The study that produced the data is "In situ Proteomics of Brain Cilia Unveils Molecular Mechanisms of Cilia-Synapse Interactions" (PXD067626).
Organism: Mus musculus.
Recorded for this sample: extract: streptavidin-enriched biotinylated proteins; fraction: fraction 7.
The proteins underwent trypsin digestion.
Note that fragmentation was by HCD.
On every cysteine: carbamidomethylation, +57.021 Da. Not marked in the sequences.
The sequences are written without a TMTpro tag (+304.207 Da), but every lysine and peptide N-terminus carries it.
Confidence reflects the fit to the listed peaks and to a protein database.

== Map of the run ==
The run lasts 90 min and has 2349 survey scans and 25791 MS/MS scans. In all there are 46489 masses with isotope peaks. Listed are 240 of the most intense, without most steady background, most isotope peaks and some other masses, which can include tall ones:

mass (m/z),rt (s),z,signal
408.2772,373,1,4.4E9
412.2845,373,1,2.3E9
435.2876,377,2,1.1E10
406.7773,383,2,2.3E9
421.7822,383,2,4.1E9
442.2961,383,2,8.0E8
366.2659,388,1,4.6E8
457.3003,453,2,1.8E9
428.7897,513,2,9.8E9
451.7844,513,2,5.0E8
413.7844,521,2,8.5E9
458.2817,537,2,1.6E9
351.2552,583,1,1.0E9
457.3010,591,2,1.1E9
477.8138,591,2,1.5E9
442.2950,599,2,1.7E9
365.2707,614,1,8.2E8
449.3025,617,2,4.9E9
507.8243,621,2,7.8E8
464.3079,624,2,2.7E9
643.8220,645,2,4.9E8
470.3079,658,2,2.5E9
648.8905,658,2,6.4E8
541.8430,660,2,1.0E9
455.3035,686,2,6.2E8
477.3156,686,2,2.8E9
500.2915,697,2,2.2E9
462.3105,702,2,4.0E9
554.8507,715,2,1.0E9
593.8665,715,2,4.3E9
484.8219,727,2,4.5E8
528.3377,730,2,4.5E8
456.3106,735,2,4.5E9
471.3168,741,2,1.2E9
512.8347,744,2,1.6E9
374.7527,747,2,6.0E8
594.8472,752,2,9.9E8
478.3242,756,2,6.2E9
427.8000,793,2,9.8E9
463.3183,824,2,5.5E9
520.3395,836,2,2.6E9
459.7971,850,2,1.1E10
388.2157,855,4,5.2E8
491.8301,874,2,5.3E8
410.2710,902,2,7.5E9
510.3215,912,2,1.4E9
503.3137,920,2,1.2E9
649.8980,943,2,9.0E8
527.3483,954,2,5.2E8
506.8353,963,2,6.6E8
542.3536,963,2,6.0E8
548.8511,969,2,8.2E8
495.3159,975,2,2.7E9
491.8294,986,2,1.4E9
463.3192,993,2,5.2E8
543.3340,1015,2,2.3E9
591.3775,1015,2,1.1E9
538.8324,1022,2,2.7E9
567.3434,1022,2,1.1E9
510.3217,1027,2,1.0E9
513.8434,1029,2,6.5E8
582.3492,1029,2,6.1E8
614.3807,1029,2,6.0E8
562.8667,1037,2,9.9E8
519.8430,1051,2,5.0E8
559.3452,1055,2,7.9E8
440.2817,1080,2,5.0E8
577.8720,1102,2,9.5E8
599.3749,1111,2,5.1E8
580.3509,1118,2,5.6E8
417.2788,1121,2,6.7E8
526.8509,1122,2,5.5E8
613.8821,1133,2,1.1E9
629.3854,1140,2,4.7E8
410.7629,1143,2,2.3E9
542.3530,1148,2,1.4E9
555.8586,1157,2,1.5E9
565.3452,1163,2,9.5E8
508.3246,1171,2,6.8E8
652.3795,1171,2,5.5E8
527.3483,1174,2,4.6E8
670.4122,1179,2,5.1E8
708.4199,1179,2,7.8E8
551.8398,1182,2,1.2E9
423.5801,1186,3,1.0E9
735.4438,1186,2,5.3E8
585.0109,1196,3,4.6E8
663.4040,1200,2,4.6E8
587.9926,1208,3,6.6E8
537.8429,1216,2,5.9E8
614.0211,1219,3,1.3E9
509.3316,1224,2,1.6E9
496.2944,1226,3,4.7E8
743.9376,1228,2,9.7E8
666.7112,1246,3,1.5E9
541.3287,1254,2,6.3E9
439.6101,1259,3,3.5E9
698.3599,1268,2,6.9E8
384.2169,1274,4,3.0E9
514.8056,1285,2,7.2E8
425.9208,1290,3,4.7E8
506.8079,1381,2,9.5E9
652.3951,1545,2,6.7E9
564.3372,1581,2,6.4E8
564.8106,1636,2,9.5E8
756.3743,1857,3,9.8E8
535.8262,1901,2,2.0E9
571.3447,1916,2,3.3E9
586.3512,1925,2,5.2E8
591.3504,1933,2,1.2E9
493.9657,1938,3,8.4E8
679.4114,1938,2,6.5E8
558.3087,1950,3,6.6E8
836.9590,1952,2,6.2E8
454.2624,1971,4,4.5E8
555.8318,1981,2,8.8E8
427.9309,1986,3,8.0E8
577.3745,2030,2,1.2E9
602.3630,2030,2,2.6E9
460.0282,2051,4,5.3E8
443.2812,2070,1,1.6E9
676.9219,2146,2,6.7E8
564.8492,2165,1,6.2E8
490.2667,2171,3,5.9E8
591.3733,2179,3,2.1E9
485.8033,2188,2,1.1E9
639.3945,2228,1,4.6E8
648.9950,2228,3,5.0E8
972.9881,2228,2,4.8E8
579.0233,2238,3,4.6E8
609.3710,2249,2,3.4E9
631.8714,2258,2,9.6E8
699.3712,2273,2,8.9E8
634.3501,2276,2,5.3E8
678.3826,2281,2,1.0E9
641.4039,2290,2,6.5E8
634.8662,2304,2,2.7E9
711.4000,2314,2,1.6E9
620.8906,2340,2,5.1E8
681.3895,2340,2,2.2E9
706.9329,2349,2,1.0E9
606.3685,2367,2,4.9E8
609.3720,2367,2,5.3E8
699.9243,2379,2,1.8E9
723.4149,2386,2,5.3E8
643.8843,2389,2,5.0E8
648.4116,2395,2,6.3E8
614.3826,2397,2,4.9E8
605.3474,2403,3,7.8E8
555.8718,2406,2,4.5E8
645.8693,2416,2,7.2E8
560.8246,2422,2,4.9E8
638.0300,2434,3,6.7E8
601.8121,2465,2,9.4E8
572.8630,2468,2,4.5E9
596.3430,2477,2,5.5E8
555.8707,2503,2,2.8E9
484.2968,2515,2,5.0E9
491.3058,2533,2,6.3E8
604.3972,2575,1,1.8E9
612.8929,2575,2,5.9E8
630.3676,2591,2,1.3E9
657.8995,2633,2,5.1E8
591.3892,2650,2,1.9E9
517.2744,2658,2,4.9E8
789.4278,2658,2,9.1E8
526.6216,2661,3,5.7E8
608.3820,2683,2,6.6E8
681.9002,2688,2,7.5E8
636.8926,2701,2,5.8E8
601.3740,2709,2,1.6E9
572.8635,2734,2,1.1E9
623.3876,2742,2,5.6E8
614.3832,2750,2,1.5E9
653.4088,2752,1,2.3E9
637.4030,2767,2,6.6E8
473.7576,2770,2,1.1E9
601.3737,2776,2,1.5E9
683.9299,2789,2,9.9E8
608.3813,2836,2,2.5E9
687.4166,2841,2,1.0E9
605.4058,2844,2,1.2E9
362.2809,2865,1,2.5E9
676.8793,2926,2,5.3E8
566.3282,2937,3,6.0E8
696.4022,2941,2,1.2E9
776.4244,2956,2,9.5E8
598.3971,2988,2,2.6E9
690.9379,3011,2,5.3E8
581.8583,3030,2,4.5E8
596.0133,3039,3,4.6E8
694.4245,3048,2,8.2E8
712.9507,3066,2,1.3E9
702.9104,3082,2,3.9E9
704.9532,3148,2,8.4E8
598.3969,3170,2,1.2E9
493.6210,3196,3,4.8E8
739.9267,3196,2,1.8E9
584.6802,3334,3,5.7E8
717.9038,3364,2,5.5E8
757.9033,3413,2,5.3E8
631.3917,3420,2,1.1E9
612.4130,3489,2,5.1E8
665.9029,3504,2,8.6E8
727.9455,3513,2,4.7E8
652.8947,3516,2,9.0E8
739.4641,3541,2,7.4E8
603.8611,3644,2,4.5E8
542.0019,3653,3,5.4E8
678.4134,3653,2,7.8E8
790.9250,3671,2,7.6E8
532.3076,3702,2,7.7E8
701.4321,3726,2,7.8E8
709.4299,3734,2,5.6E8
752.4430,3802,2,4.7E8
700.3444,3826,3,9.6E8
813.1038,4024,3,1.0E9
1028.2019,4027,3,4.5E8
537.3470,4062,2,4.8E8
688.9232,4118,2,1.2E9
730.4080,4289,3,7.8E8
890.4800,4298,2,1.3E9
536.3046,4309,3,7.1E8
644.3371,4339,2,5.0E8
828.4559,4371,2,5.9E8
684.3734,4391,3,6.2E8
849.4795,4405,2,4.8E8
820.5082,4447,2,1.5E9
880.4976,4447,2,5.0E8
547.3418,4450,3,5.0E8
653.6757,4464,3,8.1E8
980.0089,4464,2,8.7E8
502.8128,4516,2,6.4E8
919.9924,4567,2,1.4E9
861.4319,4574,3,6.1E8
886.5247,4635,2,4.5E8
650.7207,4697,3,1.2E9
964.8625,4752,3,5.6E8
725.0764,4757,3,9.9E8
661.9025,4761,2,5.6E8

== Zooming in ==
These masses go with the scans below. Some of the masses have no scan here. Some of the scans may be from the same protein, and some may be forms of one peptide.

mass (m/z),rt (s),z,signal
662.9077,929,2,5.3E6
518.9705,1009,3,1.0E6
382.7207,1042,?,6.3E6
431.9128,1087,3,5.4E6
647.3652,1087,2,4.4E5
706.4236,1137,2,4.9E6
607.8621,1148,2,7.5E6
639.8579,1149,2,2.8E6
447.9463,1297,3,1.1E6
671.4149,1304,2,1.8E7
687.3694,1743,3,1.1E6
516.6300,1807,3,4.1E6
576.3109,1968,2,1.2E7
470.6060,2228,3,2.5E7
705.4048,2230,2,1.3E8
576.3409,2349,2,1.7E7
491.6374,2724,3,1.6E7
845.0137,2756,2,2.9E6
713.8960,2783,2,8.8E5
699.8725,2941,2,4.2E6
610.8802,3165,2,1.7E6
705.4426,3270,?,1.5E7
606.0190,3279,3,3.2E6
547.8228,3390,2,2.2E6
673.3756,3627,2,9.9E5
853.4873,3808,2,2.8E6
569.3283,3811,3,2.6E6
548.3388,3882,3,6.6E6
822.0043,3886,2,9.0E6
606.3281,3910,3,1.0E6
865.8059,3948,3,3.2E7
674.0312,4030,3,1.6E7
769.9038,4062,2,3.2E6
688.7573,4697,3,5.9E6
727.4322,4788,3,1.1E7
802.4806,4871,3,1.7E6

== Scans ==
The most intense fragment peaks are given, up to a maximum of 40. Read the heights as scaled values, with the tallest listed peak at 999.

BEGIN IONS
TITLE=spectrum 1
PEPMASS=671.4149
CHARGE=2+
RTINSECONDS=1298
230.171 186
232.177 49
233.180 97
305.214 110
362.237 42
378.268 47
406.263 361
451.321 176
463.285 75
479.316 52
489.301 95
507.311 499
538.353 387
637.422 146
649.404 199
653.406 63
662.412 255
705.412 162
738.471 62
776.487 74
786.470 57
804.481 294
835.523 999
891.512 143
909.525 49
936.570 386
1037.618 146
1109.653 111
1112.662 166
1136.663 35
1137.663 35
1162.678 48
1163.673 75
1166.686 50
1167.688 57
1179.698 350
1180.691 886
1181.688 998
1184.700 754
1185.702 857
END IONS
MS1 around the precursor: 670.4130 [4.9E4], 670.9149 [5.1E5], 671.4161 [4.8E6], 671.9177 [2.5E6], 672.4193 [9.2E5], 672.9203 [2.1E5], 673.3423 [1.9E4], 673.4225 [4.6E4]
Ion assignments: 451.321 = y1 +K; 538.353 = y2 +S; 637.422 = y3 +V; 738.471 = y4 +T; 835.523 = y5 +P; 936.570 = y6 +T; 406.263 = b1 +T; 507.311 = b2 +T; 705.412 = b4 +PT; 804.481 = b5 +V; 891.512 = b6 +S; 489.301 = b2-H2O; 786.470 = b5-H2O; 378.268 = a1; 479.316 = a2; 776.487 = a5; 662.412 = parent-H2O(2+); 305.214 = whole tag
Top candidate: TTPTVSK
Confidence in the match: confident
Alternative assignments: none
Source protein: Microtubule-associated protein 4 (Map4, P27546)

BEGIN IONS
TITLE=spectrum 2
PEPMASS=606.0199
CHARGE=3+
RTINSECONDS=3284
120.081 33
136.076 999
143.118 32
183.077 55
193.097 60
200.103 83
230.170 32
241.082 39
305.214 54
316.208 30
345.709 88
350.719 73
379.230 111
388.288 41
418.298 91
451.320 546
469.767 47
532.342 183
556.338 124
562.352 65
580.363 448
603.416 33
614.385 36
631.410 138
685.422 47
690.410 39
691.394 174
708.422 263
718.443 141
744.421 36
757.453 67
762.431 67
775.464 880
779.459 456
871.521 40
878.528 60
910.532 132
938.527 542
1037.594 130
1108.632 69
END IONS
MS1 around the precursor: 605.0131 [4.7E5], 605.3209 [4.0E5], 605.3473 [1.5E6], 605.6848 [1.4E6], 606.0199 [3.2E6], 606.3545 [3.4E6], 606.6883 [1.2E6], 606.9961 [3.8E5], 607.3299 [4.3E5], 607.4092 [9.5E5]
Ion assignments: 451.320 = y1 +K; 580.363 = y2 +E; 708.422 = y3 +Q; 779.459 = y4 +A; 878.528 = y5 +V; 418.298 = b1 +I; 532.342 = b2 +N; 631.410 = b3 +V; 718.443 = b4 +S; 775.464 = b5 +G; 938.527 = b6 +Y; 1037.594 = b7 +V; 1108.632 = b8 +A; 562.352 = y2-H2O; 690.410 = y3-H2O; 691.394 = y3-NH3; 345.709 = y3-H2O(2+); 762.431 = y4-NH3; 614.385 = b3-NH3; 757.453 = b5-H2O; 603.416 = a3; 910.532 = a6; 200.103 = int(AQ); 136.076 = Y immonium; 305.214 = whole tag
Top candidate: INVSGYVAQEK
Confidence in the match: confident
Alternative assignments: none
Source protein: Lon protease homolog, mitochondrial (Lonp1, Q8CGK3)

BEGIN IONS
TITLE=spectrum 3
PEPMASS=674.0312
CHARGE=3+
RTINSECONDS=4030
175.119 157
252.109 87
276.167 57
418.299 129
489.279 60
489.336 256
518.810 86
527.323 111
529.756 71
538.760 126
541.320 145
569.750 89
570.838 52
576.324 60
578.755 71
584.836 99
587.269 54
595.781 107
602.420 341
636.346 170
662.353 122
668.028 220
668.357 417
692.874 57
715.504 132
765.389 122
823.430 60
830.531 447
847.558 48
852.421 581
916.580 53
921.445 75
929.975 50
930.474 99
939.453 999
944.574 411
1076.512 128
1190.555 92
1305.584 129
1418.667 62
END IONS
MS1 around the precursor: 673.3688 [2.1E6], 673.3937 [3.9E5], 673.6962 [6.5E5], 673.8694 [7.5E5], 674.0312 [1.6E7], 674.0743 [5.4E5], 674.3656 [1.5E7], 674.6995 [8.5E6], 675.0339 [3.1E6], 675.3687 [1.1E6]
Ion assignments: 175.119 = y1 +R; 276.167 = y2 +T; 489.279 = y4 +NV; 636.346 = y5 +F; 765.389 = y6 +E; 852.421 = y7 +S; 939.453 = y8 +S; 1076.512 = y9 +H; 538.760 = y9(2+); 1190.555 = y10 +N; 595.781 = y10(2+); 1305.584 = y11 +D; 1418.667 = y12 +L; 418.299 = b1 +L; 489.336 = b2 +A; 602.420 = b3 +L; 715.504 = b4 +L; 830.531 = b5 +D; 944.574 = b6 +N; 541.320 = b7(2+) +H; 584.836 = b8(2+) +S; 692.874 = b10(2+) +SE; 823.430 = b12(2+) +FN; 921.445 = y8-H2O; 529.756 = y9-H2O(2+); 587.269 = y10-NH3(2+); 576.324 = b8-NH3(2+); 916.580 = a6; 668.028 = parent-H2O(3+); 668.357 = parent-NH3(3+); 252.109 = int(NH)
Top candidate: LALLDNHSSEFNVTR
Confidence in the match: confident
Alternative assignments: none
Source protein: Lon protease homolog, mitochondrial (Lonp1, Q8CGK3)

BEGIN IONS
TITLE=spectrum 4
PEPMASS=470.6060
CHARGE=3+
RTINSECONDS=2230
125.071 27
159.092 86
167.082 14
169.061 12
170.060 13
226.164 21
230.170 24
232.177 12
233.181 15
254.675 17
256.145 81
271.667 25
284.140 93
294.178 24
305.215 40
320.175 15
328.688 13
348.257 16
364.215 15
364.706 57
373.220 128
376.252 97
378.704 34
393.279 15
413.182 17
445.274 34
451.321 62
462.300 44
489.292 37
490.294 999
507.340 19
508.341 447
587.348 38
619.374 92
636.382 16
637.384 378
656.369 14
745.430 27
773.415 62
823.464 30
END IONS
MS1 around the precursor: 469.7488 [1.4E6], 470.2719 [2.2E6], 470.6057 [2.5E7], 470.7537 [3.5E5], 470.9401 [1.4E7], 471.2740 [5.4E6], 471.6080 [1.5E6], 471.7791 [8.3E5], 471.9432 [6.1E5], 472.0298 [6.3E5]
Ion assignments: 451.321 = y1 +K; 226.164 = y1(2+); 508.341 = y2 +G; 254.675 = y2(2+); 637.384 = y3 +E; 823.464 = y4 +W; 376.252 = b1 +A; 490.294 = b2 +N; 587.348 = b3 +P; 619.374 = y3-H2O; 348.257 = a1; 462.300 = a2; 256.145 = int(PW-CO); 284.140 = int(PW); 413.182 = int(PWE); 159.092 = W immonium; 305.215 = whole tag
Top candidate: ANPWEGK
Confidence in the match: confident
Alternative assignments: none
Source protein: Aflatoxin B1 aldehyde reductase member 2 (Akr7a2, Q8CG76)

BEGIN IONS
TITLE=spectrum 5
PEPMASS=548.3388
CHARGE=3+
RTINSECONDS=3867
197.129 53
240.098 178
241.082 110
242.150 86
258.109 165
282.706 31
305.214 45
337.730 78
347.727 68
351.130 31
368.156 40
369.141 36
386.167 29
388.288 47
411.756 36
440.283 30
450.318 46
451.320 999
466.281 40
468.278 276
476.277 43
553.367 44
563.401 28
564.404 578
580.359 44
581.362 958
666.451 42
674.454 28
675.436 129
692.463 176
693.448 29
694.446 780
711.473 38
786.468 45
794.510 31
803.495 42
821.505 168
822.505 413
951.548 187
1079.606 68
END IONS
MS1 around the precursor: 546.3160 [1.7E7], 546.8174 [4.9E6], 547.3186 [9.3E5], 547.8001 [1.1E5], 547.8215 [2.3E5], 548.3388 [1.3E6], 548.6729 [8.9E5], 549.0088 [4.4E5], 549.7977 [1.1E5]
Ion assignments: 451.320 = y1 +K; 564.404 = y2 +L; 282.706 = y2(2+); 692.463 = y3 +Q; 821.505 = y4 +E; 468.278 = b1 +Y; 581.362 = b2 +L; 694.446 = b3 +L; 822.505 = b4 +Q; 951.548 = b5 +E; 1079.606 = b6 +Q; 674.454 = y3-H2O; 675.436 = y3-NH3; 803.495 = y4-H2O; 466.281 = y5-H2O(2+); 440.283 = a1; 553.367 = a2; 666.451 = a3; 794.510 = a4; 240.098 = int(QE-H2O); 242.150 = int(LQ); 258.109 = int(QE); 368.156 = int(QEQ-H2O); 386.167 = int(QEQ); 305.214 = whole tag
Top candidate: YLLQEQLK
Confidence in the match: confident
Alternative assignments: none
Source protein: Lon protease homolog, mitochondrial (Lonp1, Q8CGK3)

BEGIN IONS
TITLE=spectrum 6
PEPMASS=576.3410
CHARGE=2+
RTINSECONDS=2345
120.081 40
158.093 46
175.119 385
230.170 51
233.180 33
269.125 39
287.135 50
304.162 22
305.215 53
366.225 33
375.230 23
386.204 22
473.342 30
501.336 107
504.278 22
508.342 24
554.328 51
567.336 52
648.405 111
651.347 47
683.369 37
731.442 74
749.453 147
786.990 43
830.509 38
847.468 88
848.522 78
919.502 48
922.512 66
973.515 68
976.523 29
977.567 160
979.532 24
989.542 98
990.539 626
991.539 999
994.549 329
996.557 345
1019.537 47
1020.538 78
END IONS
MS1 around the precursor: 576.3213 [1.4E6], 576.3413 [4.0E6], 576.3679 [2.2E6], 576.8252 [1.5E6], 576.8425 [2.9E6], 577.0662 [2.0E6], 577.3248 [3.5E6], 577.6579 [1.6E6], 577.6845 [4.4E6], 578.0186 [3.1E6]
Ion assignments: 175.119 = y1 +R; 304.162 = y2 +E; 504.278 = y4 +TV; 651.347 = y5 +F; 501.336 = b2 +PV; 648.405 = b3 +F; 749.453 = b4 +T; 848.522 = b5 +V; 977.567 = b6 +E; 158.093 = y1-NH3; 287.135 = y2-NH3; 386.204 = y3-NH3; 731.442 = b4-H2O; 830.509 = b5-H2O; 473.342 = a2; 567.336 = parent-H2O(2+); 120.081 = F immonium; 305.215 = whole tag
Top candidate: PVFTVER
Confidence in the match: confident
Alternative assignments: none
Source protein: Lon protease homolog, mitochondrial (Lonp1, Q8CGK3)

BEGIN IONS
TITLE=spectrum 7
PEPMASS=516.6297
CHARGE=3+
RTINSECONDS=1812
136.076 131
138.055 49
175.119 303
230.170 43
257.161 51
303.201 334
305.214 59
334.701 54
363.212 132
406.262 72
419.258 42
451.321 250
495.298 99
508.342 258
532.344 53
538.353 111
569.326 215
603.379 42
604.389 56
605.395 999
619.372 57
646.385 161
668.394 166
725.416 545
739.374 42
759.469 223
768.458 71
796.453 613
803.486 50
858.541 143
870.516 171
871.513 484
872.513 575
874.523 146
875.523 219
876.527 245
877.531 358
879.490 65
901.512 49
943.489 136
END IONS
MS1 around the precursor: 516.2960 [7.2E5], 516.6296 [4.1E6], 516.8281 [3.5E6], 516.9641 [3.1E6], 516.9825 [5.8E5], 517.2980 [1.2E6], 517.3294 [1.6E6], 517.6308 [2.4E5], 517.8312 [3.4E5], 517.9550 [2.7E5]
Ion assignments: 451.321 = y1 +K; 508.342 = y2 +G; 605.395 = y3 +P; 303.201 = y3(2+); 406.262 = b1 +T; 569.326 = b2 +Y; 668.394 = b3 +V; 725.416 = b4 +G; 796.453 = b5 +A; 943.489 = b6 +M(+15.99); 759.469 = y5-CH4SO; 879.490 = b6-CH4SO; 768.458 = a5; 495.298 = parent-CH4SO(3+); 136.076 = Y immonium; 305.214 = whole tag
Top candidate: TYVGAM(+15.99)PGK
Confidence in the match: confident
Alternative assignments: none
Source protein: Lon protease homolog, mitochondrial (Lonp1, Q8CGK3)

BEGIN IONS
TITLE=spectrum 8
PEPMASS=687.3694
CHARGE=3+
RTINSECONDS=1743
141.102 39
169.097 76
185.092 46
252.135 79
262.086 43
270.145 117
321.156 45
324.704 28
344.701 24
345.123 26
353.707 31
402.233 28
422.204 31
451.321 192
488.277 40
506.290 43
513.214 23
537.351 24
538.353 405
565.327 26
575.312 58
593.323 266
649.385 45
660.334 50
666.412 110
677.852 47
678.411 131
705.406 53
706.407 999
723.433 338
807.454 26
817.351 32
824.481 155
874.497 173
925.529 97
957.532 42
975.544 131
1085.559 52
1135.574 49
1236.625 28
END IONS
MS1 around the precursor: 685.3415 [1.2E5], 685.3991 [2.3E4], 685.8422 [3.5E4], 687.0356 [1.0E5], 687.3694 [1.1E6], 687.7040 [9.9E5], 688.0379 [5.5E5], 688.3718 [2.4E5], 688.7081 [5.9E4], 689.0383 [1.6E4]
Ion assignments: 451.321 = y1 +K; 538.353 = y2 +S; 666.412 = y3 +Q; 723.433 = y4 +G; 824.481 = y5 +T; 925.529 = y6 +T; 1085.559 = y7 +C; 677.852 = y10(2+) +PAT; 506.290 = b2 +SN; 593.323 = b3 +S; 706.407 = b4 +L; 874.497 = b6 +PA; 975.544 = b7 +T; 1135.574 = b8 +C; 1236.625 = b9 +T; 649.385 = y3-NH3; 324.704 = y3-H2O(2+); 353.707 = y4-NH3(2+); 807.454 = y5-NH3; 488.277 = b2-H2O; 575.312 = b3-H2O; 957.532 = b7-H2O; 565.327 = a3; 678.411 = a4; 141.102 = int(PA-CO); 169.097 = int(PA); 252.135 = int(PAT-H2O); 262.086 = int(TC); 270.145 = int(PAT)
Top candidate: SNSLPATCTTGQSK
Confidence in the match: confident
Alternative assignments: none
Source protein: Oxysterol-binding protein-related protein 6 (Osbpl6, Q8BXR9)

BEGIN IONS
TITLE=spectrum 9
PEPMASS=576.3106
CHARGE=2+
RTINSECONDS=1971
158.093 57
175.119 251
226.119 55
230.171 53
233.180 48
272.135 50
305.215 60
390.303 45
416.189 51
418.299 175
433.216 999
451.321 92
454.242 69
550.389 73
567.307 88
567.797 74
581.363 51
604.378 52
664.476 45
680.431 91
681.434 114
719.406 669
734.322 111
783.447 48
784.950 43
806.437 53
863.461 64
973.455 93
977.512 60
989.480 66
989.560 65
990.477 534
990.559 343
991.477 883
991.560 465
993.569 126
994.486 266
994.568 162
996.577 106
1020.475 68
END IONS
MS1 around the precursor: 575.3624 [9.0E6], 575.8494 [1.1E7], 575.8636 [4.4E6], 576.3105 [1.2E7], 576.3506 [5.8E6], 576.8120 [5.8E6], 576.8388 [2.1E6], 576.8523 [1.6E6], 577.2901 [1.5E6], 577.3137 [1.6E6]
Ion assignments: 175.119 = y1 +R; 433.216 = y4 +SGN; 734.322 = y6 +WD; 418.299 = b1 +L; 604.378 = b2 +W; 719.406 = b3 +D; 806.437 = b4 +S; 863.461 = b5 +G; 158.093 = y1-NH3; 272.135 = y2-NH3; 416.189 = y4-NH3; 390.303 = a1; 567.307 = parent-H2O(2+); 567.797 = parent-NH3(2+); 305.215 = whole tag
Top candidate: LWDSGNR
Confidence in the match: confident
Alternative assignments: none
Source protein: Lon protease homolog, mitochondrial (Lonp1, Q8CGK3)

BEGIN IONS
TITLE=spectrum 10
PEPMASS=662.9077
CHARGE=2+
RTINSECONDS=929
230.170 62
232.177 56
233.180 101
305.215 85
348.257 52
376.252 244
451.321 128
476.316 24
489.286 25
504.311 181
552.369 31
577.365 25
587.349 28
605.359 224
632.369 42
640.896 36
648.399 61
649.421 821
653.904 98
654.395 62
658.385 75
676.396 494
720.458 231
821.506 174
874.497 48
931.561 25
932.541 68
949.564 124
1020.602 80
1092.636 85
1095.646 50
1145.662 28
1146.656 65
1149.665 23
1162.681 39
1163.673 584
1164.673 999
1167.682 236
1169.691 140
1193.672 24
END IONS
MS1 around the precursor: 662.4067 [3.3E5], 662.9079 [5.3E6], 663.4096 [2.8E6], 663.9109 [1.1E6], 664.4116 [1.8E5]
Ion assignments: 451.321 = y1 +K; 552.369 = y2 +T; 649.421 = y3 +P; 720.458 = y4 +A; 821.506 = y5 +T; 949.564 = y6 +Q; 376.252 = b1 +A; 504.311 = b2 +Q; 605.359 = b3 +T; 676.396 = b4 +A; 874.497 = b6 +PT; 931.561 = y6-H2O; 932.541 = y6-NH3; 587.349 = b3-H2O; 658.385 = b4-H2O; 348.257 = a1; 476.316 = a2; 577.365 = a3; 648.399 = a4; 653.904 = parent-H2O(2+); 654.395 = parent-NH3(2+); 305.215 = whole tag
Top candidate: AQTAPTK
Confidence in the match: confident
Alternative assignments: none
Source protein: E3 ubiquitin-protein ligase TRIP12 (Trip12, G5E870)

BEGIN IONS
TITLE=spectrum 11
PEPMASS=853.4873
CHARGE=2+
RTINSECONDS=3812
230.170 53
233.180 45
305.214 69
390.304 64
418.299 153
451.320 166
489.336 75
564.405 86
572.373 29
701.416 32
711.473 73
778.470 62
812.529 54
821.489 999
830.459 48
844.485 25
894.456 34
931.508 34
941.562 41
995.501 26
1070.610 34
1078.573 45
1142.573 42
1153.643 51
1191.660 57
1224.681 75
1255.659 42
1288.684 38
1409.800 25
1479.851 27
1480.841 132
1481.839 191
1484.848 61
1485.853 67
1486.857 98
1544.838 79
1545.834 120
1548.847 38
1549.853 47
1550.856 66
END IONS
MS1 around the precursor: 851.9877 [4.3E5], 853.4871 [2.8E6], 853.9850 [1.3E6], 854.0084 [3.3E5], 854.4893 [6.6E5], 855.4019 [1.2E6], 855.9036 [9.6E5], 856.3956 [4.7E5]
Ion assignments: 451.320 = y1 +K; 564.405 = y2 +L; 711.473 = y3 +F; 941.562 = y5 +ET; 1070.610 = y6 +E; 1288.684 = y8 +AM(+15.99); 418.299 = b1 +L; 489.336 = b2 +A; 894.456 = b5 +M(+15.99)EE; 995.501 = b6 +T; 1142.573 = b7 +F; 1255.659 = b8 +L; 1153.643 = y7-CH4SO; 1224.681 = y8-CH4SO; 572.373 = b3-CH4SO; 701.416 = b4-CH4SO; 830.459 = b5-CH4SO; 931.508 = b6-CH4SO; 1078.573 = b7-CH4SO; 1191.660 = b8-CH4SO; 390.304 = a1; 821.489 = parent-CH4SO(2+); 844.485 = parent-H2O(2+); 305.214 = whole tag
Top candidate: LAM(+15.99)EETFLK
Confidence in the match: confident
Alternative assignments: none
Source protein: Atlastin-1 (Atl1, Q8BH66)

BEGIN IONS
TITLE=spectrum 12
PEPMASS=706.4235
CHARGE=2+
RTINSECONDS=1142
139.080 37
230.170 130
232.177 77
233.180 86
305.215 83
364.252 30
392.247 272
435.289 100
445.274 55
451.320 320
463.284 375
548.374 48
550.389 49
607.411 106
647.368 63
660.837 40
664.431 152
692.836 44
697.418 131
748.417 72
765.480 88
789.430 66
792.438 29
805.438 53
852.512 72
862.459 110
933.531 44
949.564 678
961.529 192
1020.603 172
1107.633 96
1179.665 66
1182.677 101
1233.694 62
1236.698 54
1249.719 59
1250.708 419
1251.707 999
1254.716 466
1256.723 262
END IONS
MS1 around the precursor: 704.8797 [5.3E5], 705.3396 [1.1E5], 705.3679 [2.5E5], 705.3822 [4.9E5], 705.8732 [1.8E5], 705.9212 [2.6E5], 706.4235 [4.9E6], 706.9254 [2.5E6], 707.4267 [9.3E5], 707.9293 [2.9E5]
Ion assignments: 451.320 = y1 +K; 550.389 = y2 +V; 607.411 = y3 +G; 664.431 = y4 +G; 765.480 = y5 +T; 852.512 = y6 +S; 949.564 = y7 +P; 1020.603 = y8 +A; 392.247 = b1 +S; 463.284 = b2 +A; 647.368 = b4 +PS; 748.417 = b5 +T; 805.438 = b6 +G; 862.459 = b7 +G; 961.529 = b8 +V; 445.274 = b2-H2O; 364.252 = a1; 435.289 = a2; 933.531 = a8; 697.418 = parent-H2O(2+); 305.215 = whole tag
Top candidate: SAPSTGGVK
Confidence in the match: confident
Alternative assignments: none
Source protein: Histone H3.3 (H3-3a, P84244) (or a close relative)

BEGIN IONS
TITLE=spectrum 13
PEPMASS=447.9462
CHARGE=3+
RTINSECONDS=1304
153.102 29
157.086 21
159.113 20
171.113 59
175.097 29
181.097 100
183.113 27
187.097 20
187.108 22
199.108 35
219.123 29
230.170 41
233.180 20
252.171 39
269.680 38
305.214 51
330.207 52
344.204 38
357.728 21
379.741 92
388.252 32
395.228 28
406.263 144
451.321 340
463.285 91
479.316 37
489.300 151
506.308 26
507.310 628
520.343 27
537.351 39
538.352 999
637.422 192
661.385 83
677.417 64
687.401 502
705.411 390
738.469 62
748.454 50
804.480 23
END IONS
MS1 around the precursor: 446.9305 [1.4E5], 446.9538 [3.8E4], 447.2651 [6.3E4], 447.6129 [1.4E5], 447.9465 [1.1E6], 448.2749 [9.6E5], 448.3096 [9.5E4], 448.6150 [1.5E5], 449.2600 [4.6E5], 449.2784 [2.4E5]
The same neutral mass as scan 1, at another charge and at about the same time. Recurring here: scan 1's b1, b2, b4, b5, y1, y2, y3 and y4.
Ion assignments: 451.321 = y1 +K; 538.352 = y2 +S; 269.680 = y2(2+); 637.422 = y3 +V; 738.469 = y4 +T; 406.263 = b1 +T; 507.310 = b2 +T; 705.411 = b4 +PT; 804.480 = b5 +V; 520.343 = y2-H2O; 489.300 = b2-H2O; 687.401 = b4-H2O; 479.316 = a2; 677.417 = a4; 159.113 = int(VS-CO); 171.113 = int(TP-CO); 181.097 = int(TP-H2O); 187.108 = int(VS); 199.108 = int(TP); 305.214 = whole tag
Top candidate: TTPTVSK
Confidence in the match: confident
Alternative assignments: none
Source protein: Microtubule-associated protein 4 (Map4, P27546)

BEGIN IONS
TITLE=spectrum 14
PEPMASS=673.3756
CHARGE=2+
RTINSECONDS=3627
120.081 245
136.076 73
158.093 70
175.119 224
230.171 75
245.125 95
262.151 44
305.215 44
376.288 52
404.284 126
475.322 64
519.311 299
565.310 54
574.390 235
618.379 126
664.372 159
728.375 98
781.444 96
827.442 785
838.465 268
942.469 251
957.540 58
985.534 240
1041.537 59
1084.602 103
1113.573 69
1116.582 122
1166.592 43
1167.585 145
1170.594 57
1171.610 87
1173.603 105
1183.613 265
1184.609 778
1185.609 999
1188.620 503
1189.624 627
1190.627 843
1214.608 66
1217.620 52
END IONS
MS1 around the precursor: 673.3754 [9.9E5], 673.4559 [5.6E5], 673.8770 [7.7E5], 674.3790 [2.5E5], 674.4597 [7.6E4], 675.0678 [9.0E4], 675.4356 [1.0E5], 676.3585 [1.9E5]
Ion assignments: 175.119 = y1 +R; 262.151 = y2 +S; 565.310 = y5 +GFV; 728.375 = y6 +Y; 827.442 = y7 +V; 942.469 = y8 +D; 404.284 = b1 +V; 519.311 = b2 +D; 618.379 = b3 +V; 781.444 = b4 +Y; 838.465 = b5 +G; 985.534 = b6 +F; 1084.602 = b7 +V; 158.093 = y1-NH3; 245.125 = y2-NH3; 376.288 = a1; 957.540 = a6; 664.372 = parent-H2O(2+); 120.081 = F immonium; 136.076 = Y immonium; 305.215 = whole tag
Top candidate: VDVYGFVSR
Confidence in the match: confident
Alternative assignments: none
Source protein: Receptor-type tyrosine-protein phosphatase alpha (Ptpra, P18052)

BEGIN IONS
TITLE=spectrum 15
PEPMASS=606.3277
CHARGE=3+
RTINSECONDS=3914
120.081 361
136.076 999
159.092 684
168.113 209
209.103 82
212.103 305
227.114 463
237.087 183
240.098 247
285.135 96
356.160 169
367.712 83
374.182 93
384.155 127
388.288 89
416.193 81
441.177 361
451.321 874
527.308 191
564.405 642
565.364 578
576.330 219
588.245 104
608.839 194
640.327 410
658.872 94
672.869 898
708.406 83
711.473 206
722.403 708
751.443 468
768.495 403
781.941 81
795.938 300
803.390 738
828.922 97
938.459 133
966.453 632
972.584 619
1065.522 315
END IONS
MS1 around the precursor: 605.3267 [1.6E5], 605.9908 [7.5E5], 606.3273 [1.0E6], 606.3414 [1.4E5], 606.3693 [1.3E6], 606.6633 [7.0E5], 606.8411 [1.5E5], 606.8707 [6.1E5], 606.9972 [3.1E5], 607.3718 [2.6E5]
Ion assignments: 451.321 = y1 +K; 565.364 = y2 +N; 751.443 = y3 +W; 640.327 = b3 +YGD; 803.390 = b4 +Y; 966.453 = b5 +Y; 1065.522 = b6 +V; 367.712 = y3-NH3(2+); 938.459 = a5; 136.076 = Y immonium; 159.092 = W immonium
Top candidate: YGDYYVWNK selected as M+1
Confidence in the match: confident
Alternative assignments: none
Source protein: Oxysterol-binding protein-related protein 6 (Osbpl6, Q8BXR9)

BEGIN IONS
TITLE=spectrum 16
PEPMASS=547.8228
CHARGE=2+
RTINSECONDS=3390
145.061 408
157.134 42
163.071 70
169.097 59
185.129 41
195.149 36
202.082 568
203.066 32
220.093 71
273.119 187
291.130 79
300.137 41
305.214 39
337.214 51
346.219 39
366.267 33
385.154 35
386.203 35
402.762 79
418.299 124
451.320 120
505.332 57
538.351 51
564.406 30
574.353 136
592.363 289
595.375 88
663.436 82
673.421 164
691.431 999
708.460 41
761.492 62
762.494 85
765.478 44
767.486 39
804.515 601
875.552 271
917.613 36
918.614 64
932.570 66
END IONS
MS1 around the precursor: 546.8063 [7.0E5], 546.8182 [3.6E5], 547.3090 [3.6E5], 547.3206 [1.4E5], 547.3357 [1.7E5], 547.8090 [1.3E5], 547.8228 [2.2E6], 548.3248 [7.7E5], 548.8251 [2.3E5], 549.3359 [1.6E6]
Ion assignments: 163.071 = y2 +GS; 220.093 = y3 +G; 291.130 = y4 +A; 418.299 = b1 +I; 505.332 = b2 +S; 592.363 = b3 +S; 691.431 = b4 +V; 804.515 = b5 +L; 875.552 = b6 +A; 932.570 = b7 +G; 145.061 = y2-H2O; 202.082 = y3-H2O; 273.119 = y4-H2O; 386.203 = y5-H2O; 574.353 = b3-H2O; 673.421 = b4-H2O; 663.436 = a4; 157.134 = int(LA-CO); 185.129 = int(LA); 305.214 = whole tag
Top candidate: ISSVLAGGS
Confidence in the match: confident
Alternative assignments: none
Source protein: Keratin, type I cytoskeletal 14 (KRT14, P02533, Homo sapiens) (or a close relative), a common contaminant

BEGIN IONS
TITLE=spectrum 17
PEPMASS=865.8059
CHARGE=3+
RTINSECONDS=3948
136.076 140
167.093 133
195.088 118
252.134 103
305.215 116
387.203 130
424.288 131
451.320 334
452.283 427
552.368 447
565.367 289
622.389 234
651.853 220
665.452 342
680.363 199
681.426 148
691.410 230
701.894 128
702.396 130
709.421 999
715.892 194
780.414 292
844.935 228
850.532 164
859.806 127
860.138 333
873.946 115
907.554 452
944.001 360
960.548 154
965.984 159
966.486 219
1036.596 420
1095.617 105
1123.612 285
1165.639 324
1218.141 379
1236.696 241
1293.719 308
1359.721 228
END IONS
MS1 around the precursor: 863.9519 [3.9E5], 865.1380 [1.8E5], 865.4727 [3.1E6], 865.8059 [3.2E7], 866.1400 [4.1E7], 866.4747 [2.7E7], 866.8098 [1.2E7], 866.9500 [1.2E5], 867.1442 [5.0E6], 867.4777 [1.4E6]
Ion assignments: 451.320 = y1 +K; 552.368 = y2 +T; 665.452 = y3 +L; 850.532 = y5 +GQ; 907.554 = y6 +G; 1036.596 = y7 +E; 1165.639 = y8 +E; 651.853 = y9(2+) +H; 1359.721 = y10 +G; 680.363 = y10(2+); 944.001 = y15(2+); 452.283 = b1 +F; 565.367 = b2 +I; 622.389 = b3 +G; 709.421 = b4 +S; 960.548 = b7 +PPG; 1123.612 = b8 +Y; 1236.696 = b9 +I; 1293.719 = b10 +G; 715.892 = b11(2+) +H; 780.414 = b12(2+) +E; 844.935 = b13(2+) +E; 965.984 = b16(2+) +GGQ; 691.410 = b4-H2O; 424.288 = a1; 681.426 = a4; 1095.617 = a8; 859.806 = parent-H2O(3+); 860.138 = parent-NH3(3+); 167.093 = int(GH-CO); 195.088 = int(GH); 252.134 = int(PPG); 136.076 = Y immonium; 305.215 = whole tag; 966.486 = b16(2+) isotope
Top candidate: FIGSPPGYIGHEEGGQLTK
Confidence in the match: confident
Alternative assignments: none
Source protein: Mitochondrial disaggregase (Clpb, Q60649)

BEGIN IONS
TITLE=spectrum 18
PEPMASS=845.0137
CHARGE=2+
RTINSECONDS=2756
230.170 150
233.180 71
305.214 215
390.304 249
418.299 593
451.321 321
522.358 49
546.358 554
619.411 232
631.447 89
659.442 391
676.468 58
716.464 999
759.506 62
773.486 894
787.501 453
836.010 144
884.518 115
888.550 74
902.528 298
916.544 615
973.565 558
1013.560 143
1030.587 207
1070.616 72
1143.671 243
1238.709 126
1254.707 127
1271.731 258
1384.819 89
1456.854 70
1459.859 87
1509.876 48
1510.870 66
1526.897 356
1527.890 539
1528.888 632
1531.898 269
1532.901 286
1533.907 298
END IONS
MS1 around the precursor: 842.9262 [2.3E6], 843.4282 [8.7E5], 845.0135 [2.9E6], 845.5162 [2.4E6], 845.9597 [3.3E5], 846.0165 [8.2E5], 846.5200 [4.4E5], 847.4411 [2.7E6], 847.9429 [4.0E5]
Ion assignments: 451.321 = y1 +K; 522.358 = y2 +A; 619.411 = y3 +P; 716.464 = y4 +P; 773.486 = y5 +G; 902.528 = y6 +E; 1030.587 = y7 +Q; 1143.671 = y8 +L; 1271.731 = y9 +Q; 418.299 = b1 +I; 546.358 = b2 +Q; 659.442 = b3 +L; 787.501 = b4 +Q; 916.544 = b5 +E; 973.565 = b6 +G; 1070.616 = b7 +P; 1238.709 = b9 +PA; 884.518 = y6-H2O; 1013.560 = y7-NH3; 1254.707 = y9-NH3; 390.304 = a1; 631.447 = a3; 759.506 = a4; 888.550 = a5; 836.010 = parent-H2O(2+); 305.214 = whole tag
Top candidate: IQLQEGPPAK
Confidence in the match: confident
Alternative assignments: none
Source protein: Oxysterol-binding protein-related protein 6 (Osbpl6, Q8BXR9)

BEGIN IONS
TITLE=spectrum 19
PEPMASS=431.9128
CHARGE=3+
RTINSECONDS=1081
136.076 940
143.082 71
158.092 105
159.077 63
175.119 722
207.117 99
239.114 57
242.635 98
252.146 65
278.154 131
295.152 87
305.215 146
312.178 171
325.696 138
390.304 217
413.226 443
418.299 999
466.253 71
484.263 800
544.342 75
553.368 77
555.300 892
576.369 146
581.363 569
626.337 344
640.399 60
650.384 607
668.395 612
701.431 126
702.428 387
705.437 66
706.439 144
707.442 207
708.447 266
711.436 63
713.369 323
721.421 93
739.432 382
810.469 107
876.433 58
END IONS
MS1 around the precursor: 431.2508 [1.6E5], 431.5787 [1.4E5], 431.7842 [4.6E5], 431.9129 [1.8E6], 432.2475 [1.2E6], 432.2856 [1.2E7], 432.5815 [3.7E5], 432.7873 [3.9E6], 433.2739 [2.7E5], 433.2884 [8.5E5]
Ion assignments: 175.119 = y1 +R; 312.178 = y2 +H; 413.226 = y3 +T; 207.117 = y3(2+); 484.263 = y4 +A; 242.635 = y4(2+); 555.300 = y5 +A; 278.154 = y5(2+); 626.337 = y6 +A; 713.369 = y7 +S; 876.433 = y8 +Y; 418.299 = b1 +L; 581.363 = b2 +Y; 668.395 = b3 +S; 739.432 = b4 +A; 810.469 = b5 +A; 158.092 = y1-NH3; 295.152 = y2-NH3; 466.253 = y4-H2O; 650.384 = b3-H2O; 721.421 = b4-H2O; 390.304 = a1; 553.368 = a2; 640.399 = a3; 711.436 = a4; 143.082 = int(AA); 159.077 = int(SA); 239.114 = int(TH); 136.076 = Y immonium; 305.215 = whole tag
Top candidate: LYSAAATHR
Confidence in the match: confident
Alternative assignments: none
Source protein: Atlastin-1 (Atl1, Q8BH66)

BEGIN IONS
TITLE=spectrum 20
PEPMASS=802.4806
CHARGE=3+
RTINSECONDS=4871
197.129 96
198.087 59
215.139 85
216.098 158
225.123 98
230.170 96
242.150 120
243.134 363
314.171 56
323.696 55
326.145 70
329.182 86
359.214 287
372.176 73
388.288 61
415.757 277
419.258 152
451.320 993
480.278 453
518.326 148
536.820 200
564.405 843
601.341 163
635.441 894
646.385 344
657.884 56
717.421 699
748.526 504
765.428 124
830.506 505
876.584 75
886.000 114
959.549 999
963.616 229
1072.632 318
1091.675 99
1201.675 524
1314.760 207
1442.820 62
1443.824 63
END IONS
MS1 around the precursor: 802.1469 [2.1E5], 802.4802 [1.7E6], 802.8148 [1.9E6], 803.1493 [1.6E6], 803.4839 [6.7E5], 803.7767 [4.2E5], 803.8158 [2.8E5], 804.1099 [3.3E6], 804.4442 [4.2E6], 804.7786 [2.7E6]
Ion assignments: 451.320 = y1 +K; 564.405 = y2 +L; 635.441 = y3 +A; 748.526 = y4 +L; 876.584 = y5 +Q; 963.616 = y6 +S; 1091.675 = y7 +Q; 419.258 = b1 +N; 518.326 = b2 +V; 646.385 = b3 +Q; 717.421 = b4 +A; 830.506 = b5 +L; 959.549 = b6 +E; 1072.632 = b7 +I; 1201.675 = b8 +E; 1314.760 = b9 +L; 1442.820 = b10 +Q; 198.087 = int(QS-H2O); 215.139 = int(LE-CO); 216.098 = int(QS); 225.123 = int(LE-H2O); 242.150 = int(LQ); 243.134 = int(LE); 314.171 = int(ALE); 329.182 = int(LQS); 372.176 = int(EIE); 1443.824 = b10 isotope
Top candidate: NVQALEIELQSQLALK
Confidence in the match: confident
Alternative assignments: none
Source protein: Keratin, type I cytoskeletal 10 (KRT10, P13645, Homo sapiens) (or a close relative), a common contaminant

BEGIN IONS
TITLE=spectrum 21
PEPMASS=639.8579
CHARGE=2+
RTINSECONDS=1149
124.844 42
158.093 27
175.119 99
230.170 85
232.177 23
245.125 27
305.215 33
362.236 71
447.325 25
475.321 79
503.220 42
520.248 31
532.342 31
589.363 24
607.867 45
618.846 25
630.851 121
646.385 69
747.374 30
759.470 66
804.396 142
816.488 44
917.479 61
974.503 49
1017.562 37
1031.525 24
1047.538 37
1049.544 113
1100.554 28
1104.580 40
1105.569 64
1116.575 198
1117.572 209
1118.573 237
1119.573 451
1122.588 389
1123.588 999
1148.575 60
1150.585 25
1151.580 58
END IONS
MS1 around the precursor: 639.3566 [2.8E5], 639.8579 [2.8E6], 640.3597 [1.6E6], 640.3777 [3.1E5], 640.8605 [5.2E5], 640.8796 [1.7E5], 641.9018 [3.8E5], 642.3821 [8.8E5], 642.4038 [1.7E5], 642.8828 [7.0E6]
Ion assignments: 175.119 = y1 +R; 520.248 = y6; 747.374 = y9 +GGI; 804.396 = y10 +G; 917.479 = y11 +I; 362.236 = b1 +G; 475.321 = b2 +I; 532.342 = b3 +G; 589.363 = b4 +G; 646.385 = b5 +G; 759.470 = b6 +I; 816.488 = b7 +G; 1017.562 = b10 +GGS; 158.093 = y1-NH3; 245.125 = y2-NH3; 503.220 = y6-NH3; 447.325 = a2; 630.851 = parent-H2O(2+); 305.215 = whole tag
Top candidate: GIGGGIGGGSSR
Confidence in the match: confident
Alternative assignments: none
Source protein: Keratin, type I cytoskeletal 14 (KRT14, P02533, Homo sapiens) (or a close relative), a common contaminant

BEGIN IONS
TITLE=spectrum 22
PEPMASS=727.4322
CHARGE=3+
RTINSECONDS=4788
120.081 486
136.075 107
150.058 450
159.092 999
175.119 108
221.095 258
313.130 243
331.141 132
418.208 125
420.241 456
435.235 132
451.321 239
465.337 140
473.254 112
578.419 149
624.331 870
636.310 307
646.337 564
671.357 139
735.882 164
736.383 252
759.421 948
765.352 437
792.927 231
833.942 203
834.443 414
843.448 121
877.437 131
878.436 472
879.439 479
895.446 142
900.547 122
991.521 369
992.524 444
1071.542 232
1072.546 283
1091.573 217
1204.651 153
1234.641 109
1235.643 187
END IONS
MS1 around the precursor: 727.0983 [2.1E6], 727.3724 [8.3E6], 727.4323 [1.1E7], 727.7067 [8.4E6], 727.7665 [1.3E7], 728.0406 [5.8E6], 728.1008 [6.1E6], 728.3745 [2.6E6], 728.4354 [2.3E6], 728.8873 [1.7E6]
Ion assignments: no assignments
Top candidate: unidentified
Several fragments fit a peptide of similar m/z: DPELWGSVLLESNPYR (3+), giving 175.119 = y1; 435.235 = y3; 636.310 = y5; 646.337 = b3; 759.421 = b4; 765.352 = y6; 878.436 = y7; 991.521 = y8; 1234.641 = y11

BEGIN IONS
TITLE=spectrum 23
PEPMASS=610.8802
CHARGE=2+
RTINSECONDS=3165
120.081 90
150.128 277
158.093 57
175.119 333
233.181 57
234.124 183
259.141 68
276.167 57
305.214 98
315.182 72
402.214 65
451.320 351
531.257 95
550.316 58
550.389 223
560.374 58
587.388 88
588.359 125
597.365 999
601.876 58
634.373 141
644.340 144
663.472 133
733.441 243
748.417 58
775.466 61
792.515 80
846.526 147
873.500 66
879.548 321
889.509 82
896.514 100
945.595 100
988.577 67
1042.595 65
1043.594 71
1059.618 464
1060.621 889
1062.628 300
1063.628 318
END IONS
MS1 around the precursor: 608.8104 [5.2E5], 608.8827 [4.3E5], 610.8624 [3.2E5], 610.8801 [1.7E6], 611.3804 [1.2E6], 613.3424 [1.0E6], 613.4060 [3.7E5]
Ion assignments: 175.119 = y1 +R; 276.167 = y2 +T; 587.388 = y5 +VLV; 634.373 = b3 +SLE; 733.441 = b4 +V; 846.526 = b5 +L; 945.595 = b6 +V; 158.093 = y1-NH3; 259.141 = y2-NH3; 601.876 = parent-H2O(2+); 305.214 = whole tag
Top candidate: SLEVLVTR
Confidence in the match: confident
Alternative assignments: none
Source protein: Mitochondrial disaggregase (Clpb, Q60649)

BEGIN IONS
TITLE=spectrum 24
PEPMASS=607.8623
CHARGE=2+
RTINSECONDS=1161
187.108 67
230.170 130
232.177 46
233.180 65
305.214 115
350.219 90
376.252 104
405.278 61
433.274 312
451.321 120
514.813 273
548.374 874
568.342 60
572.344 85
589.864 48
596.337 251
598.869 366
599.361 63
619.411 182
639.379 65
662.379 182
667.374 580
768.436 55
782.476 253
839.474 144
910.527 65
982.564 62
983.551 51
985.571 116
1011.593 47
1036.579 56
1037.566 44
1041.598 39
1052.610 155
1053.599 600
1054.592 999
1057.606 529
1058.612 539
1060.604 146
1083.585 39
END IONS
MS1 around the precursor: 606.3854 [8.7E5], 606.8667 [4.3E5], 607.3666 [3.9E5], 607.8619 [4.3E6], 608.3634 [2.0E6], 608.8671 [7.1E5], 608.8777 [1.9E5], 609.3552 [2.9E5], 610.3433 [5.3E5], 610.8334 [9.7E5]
Ion assignments: 187.108 = y2 +PA; 768.436 = y8; 839.474 = y9 +A; 376.252 = b1 +A; 662.379 = b5; 514.813 = b8(2+) +PLR; 1011.593 = b8-NH3; 305.214 = whole tag
Top candidate: AASGAPLRPA
Confidence in the match: likely
Alternative assignments: none
Source protein: Aflatoxin B1 aldehyde reductase member 2 (Akr7a2, Q8CG76), if the peptide is right

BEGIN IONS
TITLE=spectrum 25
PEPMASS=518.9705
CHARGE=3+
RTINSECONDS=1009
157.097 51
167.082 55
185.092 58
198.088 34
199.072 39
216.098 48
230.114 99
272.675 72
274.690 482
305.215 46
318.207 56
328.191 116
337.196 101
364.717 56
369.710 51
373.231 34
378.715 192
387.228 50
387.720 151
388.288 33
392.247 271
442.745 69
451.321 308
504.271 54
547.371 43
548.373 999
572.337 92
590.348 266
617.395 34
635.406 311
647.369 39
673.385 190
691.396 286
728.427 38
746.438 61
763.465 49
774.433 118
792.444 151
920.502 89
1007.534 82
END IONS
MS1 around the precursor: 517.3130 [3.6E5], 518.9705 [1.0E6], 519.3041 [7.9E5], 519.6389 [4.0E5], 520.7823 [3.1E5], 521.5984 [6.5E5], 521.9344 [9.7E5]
Ion assignments: 451.321 = y1 +K; 548.373 = y2 +P; 274.690 = y2(2+); 635.406 = y3 +S; 318.207 = y3(2+); 763.465 = y4 +Q; 392.247 = b1 +S; 590.348 = b3 +PT; 691.396 = b4 +T; 792.444 = b5 +T; 920.502 = b6 +Q; 1007.534 = b7 +S; 617.395 = y3-H2O; 746.438 = y4-NH3; 373.231 = y4-H2O(2+); 572.337 = b3-H2O; 673.385 = b4-H2O; 774.433 = b5-H2O; 157.097 = int(SP-CO); 167.082 = int(SP-H2O); 185.092 = int(SP); 198.088 = int(QS-H2O); 216.098 = int(QS); 230.114 = int(TQ); 305.215 = whole tag
Top candidate: SPTTTQSPK
Confidence in the match: confident
Alternative assignments: none
Source protein: E3 ubiquitin-protein ligase TRIP12 (Trip12, G5E870)

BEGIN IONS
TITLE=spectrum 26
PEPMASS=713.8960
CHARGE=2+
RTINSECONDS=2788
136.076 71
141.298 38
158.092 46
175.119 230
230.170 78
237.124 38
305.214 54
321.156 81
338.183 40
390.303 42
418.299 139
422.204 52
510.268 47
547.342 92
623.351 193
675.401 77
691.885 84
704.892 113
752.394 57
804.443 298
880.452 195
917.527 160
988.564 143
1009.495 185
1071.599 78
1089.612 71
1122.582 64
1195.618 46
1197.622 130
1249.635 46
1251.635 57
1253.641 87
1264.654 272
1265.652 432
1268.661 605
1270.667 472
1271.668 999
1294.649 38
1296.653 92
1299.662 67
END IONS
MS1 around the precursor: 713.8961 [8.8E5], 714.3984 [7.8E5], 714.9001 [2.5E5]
Ion assignments: 175.119 = y1 +R; 338.183 = y2 +Y; 510.268 = y4 +AT; 623.351 = y5 +I; 752.394 = y6 +E; 880.452 = y7 +Q; 1009.495 = y8 +E; 418.299 = b1 +L; 547.342 = b2 +E; 675.401 = b3 +Q; 804.443 = b4 +E; 917.527 = b5 +I; 988.564 = b6 +A; 1089.612 = b7 +T; 158.092 = y1-NH3; 321.156 = y2-NH3; 422.204 = y3-NH3; 1071.599 = b7-H2O; 390.303 = a1; 704.892 = parent-H2O(2+); 136.076 = Y immonium; 305.214 = whole tag
Top candidate: LEQEIATYR
Confidence in the match: confident
Alternative assignments: none
Source protein: Keratin, type I cytoskeletal 14 (KRT14, P02533, Homo sapiens) (or a close relative), a common contaminant

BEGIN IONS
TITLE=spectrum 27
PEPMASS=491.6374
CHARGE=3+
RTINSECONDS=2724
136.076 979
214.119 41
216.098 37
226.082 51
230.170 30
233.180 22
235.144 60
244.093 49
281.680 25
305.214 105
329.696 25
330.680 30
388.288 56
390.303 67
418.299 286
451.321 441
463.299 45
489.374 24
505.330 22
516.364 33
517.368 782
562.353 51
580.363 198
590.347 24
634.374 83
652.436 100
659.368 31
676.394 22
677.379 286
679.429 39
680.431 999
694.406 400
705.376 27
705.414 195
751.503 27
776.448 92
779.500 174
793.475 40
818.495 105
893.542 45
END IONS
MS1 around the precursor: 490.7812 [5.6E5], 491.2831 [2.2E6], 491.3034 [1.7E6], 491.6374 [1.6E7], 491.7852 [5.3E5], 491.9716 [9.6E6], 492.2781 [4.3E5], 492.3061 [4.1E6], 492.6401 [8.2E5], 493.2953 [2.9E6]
Ion assignments: 451.321 = y1 +K; 580.363 = y2 +E; 694.406 = y3 +N; 793.475 = y4 +V; 418.299 = b1 +I; 517.368 = b2 +V; 680.431 = b3 +Y; 779.500 = b4 +V; 893.542 = b5 +N; 562.353 = y2-H2O; 281.680 = y2-H2O(2+); 676.394 = y3-H2O; 677.379 = y3-NH3; 776.448 = y4-NH3; 390.303 = a1; 489.374 = a2; 652.436 = a3; 751.503 = a4; 214.119 = int(VN); 216.098 = int(NE-CO); 226.082 = int(NE-H2O); 244.093 = int(NE); 136.076 = Y immonium; 305.214 = whole tag
Top candidate: IVYVNEK
Confidence in the match: confident
Alternative assignments: none
Source protein: Carboxypeptidase E (Cpe, Q00493)

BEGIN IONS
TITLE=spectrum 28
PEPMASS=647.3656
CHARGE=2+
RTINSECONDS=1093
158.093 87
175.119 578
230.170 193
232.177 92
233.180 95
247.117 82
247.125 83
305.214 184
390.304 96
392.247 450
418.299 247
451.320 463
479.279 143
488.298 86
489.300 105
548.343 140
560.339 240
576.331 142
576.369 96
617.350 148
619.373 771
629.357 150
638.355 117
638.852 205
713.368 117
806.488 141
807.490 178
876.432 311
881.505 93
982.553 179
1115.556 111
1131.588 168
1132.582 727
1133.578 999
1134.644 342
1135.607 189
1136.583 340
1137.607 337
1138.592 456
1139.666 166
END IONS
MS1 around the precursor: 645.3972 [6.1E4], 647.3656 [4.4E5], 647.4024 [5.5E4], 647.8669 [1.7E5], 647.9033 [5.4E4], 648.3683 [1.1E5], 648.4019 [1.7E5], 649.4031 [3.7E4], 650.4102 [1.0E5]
The same neutral mass as scan 19, in a different charge state and at about the same time. Recurring here: scan 19's b1, y1, y7 and y8.
Ion assignments: 175.119 = y1 +R; 713.368 = y7; 876.432 = y8 +Y; 418.299 = b1 +L; 881.505 = b6; 982.553 = b7 +T; 158.093 = y1-NH3; 390.304 = a1; 638.355 = parent-H2O(2+); 638.852 = parent-NH3(2+); 305.214 = whole tag
Top candidate: LYSAAATHR
Confidence in the match: confident
Alternative assignments: none
Source protein: Atlastin-1 (Atl1, Q8BH66)

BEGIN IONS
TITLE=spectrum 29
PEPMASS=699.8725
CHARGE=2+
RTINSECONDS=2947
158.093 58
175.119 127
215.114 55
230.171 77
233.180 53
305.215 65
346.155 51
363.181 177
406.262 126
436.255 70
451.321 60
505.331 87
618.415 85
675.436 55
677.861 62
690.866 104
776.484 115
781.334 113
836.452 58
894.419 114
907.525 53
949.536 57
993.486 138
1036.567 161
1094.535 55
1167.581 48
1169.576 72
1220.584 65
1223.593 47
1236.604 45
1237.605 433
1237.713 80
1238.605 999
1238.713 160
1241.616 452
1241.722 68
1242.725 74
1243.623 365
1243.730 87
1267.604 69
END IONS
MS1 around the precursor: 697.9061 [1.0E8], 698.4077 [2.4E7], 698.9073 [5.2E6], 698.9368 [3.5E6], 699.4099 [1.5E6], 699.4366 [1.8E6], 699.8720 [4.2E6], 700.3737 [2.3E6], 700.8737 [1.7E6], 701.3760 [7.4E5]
Ion assignments: 175.119 = y1 +R; 363.181 = y3 +MG; 781.334 = y7; 894.419 = y8 +L; 993.486 = y9 +V; 406.262 = b1 +T; 505.331 = b2 +V; 618.415 = b3 +L; 675.436 = b4 +G; 776.484 = b5 +T; 907.525 = b6 +M; 1036.567 = b7 +E; 158.093 = y1-NH3; 215.114 = y2-NH3; 346.155 = y3-NH3; 690.866 = parent-H2O(2+); 305.215 = whole tag
Top candidate: TVLGTMEMGR
Confidence in the match: confident
Alternative assignments: none
Source protein: Aflatoxin B1 aldehyde reductase member 2 (Akr7a2, Q8CG76)

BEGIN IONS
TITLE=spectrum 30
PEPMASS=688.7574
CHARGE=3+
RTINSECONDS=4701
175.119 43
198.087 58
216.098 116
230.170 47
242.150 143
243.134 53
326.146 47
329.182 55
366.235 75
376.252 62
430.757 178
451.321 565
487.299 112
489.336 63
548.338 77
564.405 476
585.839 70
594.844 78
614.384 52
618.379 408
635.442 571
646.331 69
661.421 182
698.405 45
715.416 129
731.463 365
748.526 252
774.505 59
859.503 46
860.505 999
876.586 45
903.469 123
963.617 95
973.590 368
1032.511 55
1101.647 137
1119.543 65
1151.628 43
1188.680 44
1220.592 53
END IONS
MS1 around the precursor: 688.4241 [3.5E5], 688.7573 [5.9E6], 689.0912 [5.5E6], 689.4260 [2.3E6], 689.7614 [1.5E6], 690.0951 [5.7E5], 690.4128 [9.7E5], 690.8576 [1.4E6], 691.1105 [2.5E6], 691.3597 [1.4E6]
Compared with scan 20, the neutral mass is about 341.17 Da lighter. Recurring here: scan 20's y1, y2, y3, y4, y5 and y6. Shifted by that mass: scan 20's b4 to 376.252 (b1 here), b5 to 489.336 (b2 here), b6 to 618.379 (b3 here), b7 to 731.463 (b4 here), b8 to 860.505 (b5 here).
Ion assignments: 451.321 = y1 +K; 564.405 = y2 +L; 635.442 = y3 +A; 748.526 = y4 +L; 876.586 = y5 +Q; 963.617 = y6 +S; 376.252 = b1 +A; 489.336 = b2 +L; 618.379 = b3 +E; 731.463 = b4 +I; 860.505 = b5 +E; 973.590 = b6 +L; 1101.647 = b7 +Q; 1188.680 = b8 +S; 198.087 = int(QS-H2O); 216.098 = int(QS); 242.150 = int(LQ); 243.134 = int(LE); 329.182 = int(LQS)
Top candidate: ALEIELQSQLALK
Confidence in the match: confident
Alternative assignments: none
Source protein: Keratin, type I cytoskeletal 10 (KRT10, P13645, Homo sapiens) (or a close relative), a common contaminant

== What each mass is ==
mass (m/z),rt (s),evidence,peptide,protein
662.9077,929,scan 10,AQTAPTK,Trip12
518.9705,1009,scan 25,SPTTTQSPK,Trip12
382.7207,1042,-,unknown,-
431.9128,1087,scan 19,LYSAAATHR,Atl1
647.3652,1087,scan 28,LYSAAATHR,Atl1
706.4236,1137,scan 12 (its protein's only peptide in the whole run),SAPSTGGVK,H3-3a (or a close relative) (rests on one peptide)
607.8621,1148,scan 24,AASGAPLRPA (uncertain),"Akr7a2, if the peptide is right"
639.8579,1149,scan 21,GIGGGIGGGSSR,"KRT14 of Homo sapiens (or a close relative), a contaminant"
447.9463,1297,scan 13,TTPTVSK,Map4
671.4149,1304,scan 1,TTPTVSK,Map4
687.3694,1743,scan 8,SNSLPATCTTGQSK,Osbpl6
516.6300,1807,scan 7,TYVGAM(+15.99)PGK,Lonp1
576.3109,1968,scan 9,LWDSGNR,Lonp1
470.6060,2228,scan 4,ANPWEGK,Akr7a2
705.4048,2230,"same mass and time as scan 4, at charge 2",ANPWEGK,Akr7a2
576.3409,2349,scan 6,PVFTVER,Lonp1
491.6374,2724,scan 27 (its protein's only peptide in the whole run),IVYVNEK,Cpe (rests on one peptide)
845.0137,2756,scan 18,IQLQEGPPAK,Osbpl6
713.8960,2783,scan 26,LEQEIATYR,"KRT14 of Homo sapiens (or a close relative), a contaminant"
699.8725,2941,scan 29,TVLGTMEMGR,Akr7a2
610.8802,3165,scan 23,SLEVLVTR,Clpb
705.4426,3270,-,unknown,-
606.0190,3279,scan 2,INVSGYVAQEK,Lonp1
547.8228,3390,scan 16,ISSVLAGGS,"KRT14 of Homo sapiens (or a close relative), a contaminant"
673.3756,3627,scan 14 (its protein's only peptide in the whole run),VDVYGFVSR,Ptpra (rests on one peptide)
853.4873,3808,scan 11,LAM(+15.99)EETFLK,Atl1
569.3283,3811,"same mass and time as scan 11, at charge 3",LAM(+15.99)EETFLK,Atl1
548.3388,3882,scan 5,YLLQEQLK,Lonp1
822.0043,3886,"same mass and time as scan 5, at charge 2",YLLQEQLK,Lonp1
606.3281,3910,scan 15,YGDYYVWNK selected as M+1,Osbpl6
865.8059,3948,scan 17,FIGSPPGYIGHEEGGQLTK,Clpb
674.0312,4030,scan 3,LALLDNHSSEFNVTR,Lonp1
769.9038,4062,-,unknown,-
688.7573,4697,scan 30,ALEIELQSQLALK,"KRT10 of Homo sapiens (or a close relative), a contaminant"
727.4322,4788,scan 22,unknown,-
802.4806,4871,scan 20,NVQALEIELQSQLALK,"KRT10 of Homo sapiens (or a close relative), a contaminant"

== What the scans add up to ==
- Scans 2, 3, 5, 6, 7 and 9: 6 peptides of Lon protease homolog, mitochondrial (Lonp1, Q8CGK3). These scans cover residues 66-72, 383-390, 434-448, 553-561, 645-655 and 738-744 of its 949 residues.
- Scans 4 and 29: 2 peptides of Aflatoxin B1 aldehyde reductase member 2 (Akr7a2, Q8CG76). These scans cover residues 48-57 and 114-120 of its 367 residues. Scan 24 may belong here too.
- Scans 8, 15 and 18: 3 peptides of Oxysterol-binding protein-related protein 6 (Osbpl6, Q8BXR9). These scans cover residues 234-247, 326-335 and 745-753 of its 959 residues.
- Scans 10 and 25: 2 peptides of E3 ubiquitin-protein ligase TRIP12 (Trip12, G5E870). These scans cover residues 1063-1071 and 1452-1458 of its 2025 residues.
- Scans 11, 19 and 28: 2 peptides of Atlastin-1 (Atl1, Q8BH66). These scans cover residues 199-207 and 527-535 of its 558 residues.
- Scans 16, 21 and 26: 3 peptides of Keratin, type I cytoskeletal 14 (KRT14, P02533, Homo sapiens), a common contaminant. These scans cover residues 19-39 and 408-416 of its 472 residues. 1 of the peptides could also come from a close relative.
- Scans 17 and 23: 2 peptides of Mitochondrial disaggregase (Clpb, Q60649). These scans cover residues 213-220 and 393-411 of its 677 residues.
- Scans 20 and 30: 2 peptides of Keratin, type I cytoskeletal 10 (KRT10, P13645, Homo sapiens), a common contaminant. These scans cover residues 371-386 of its 584 residues.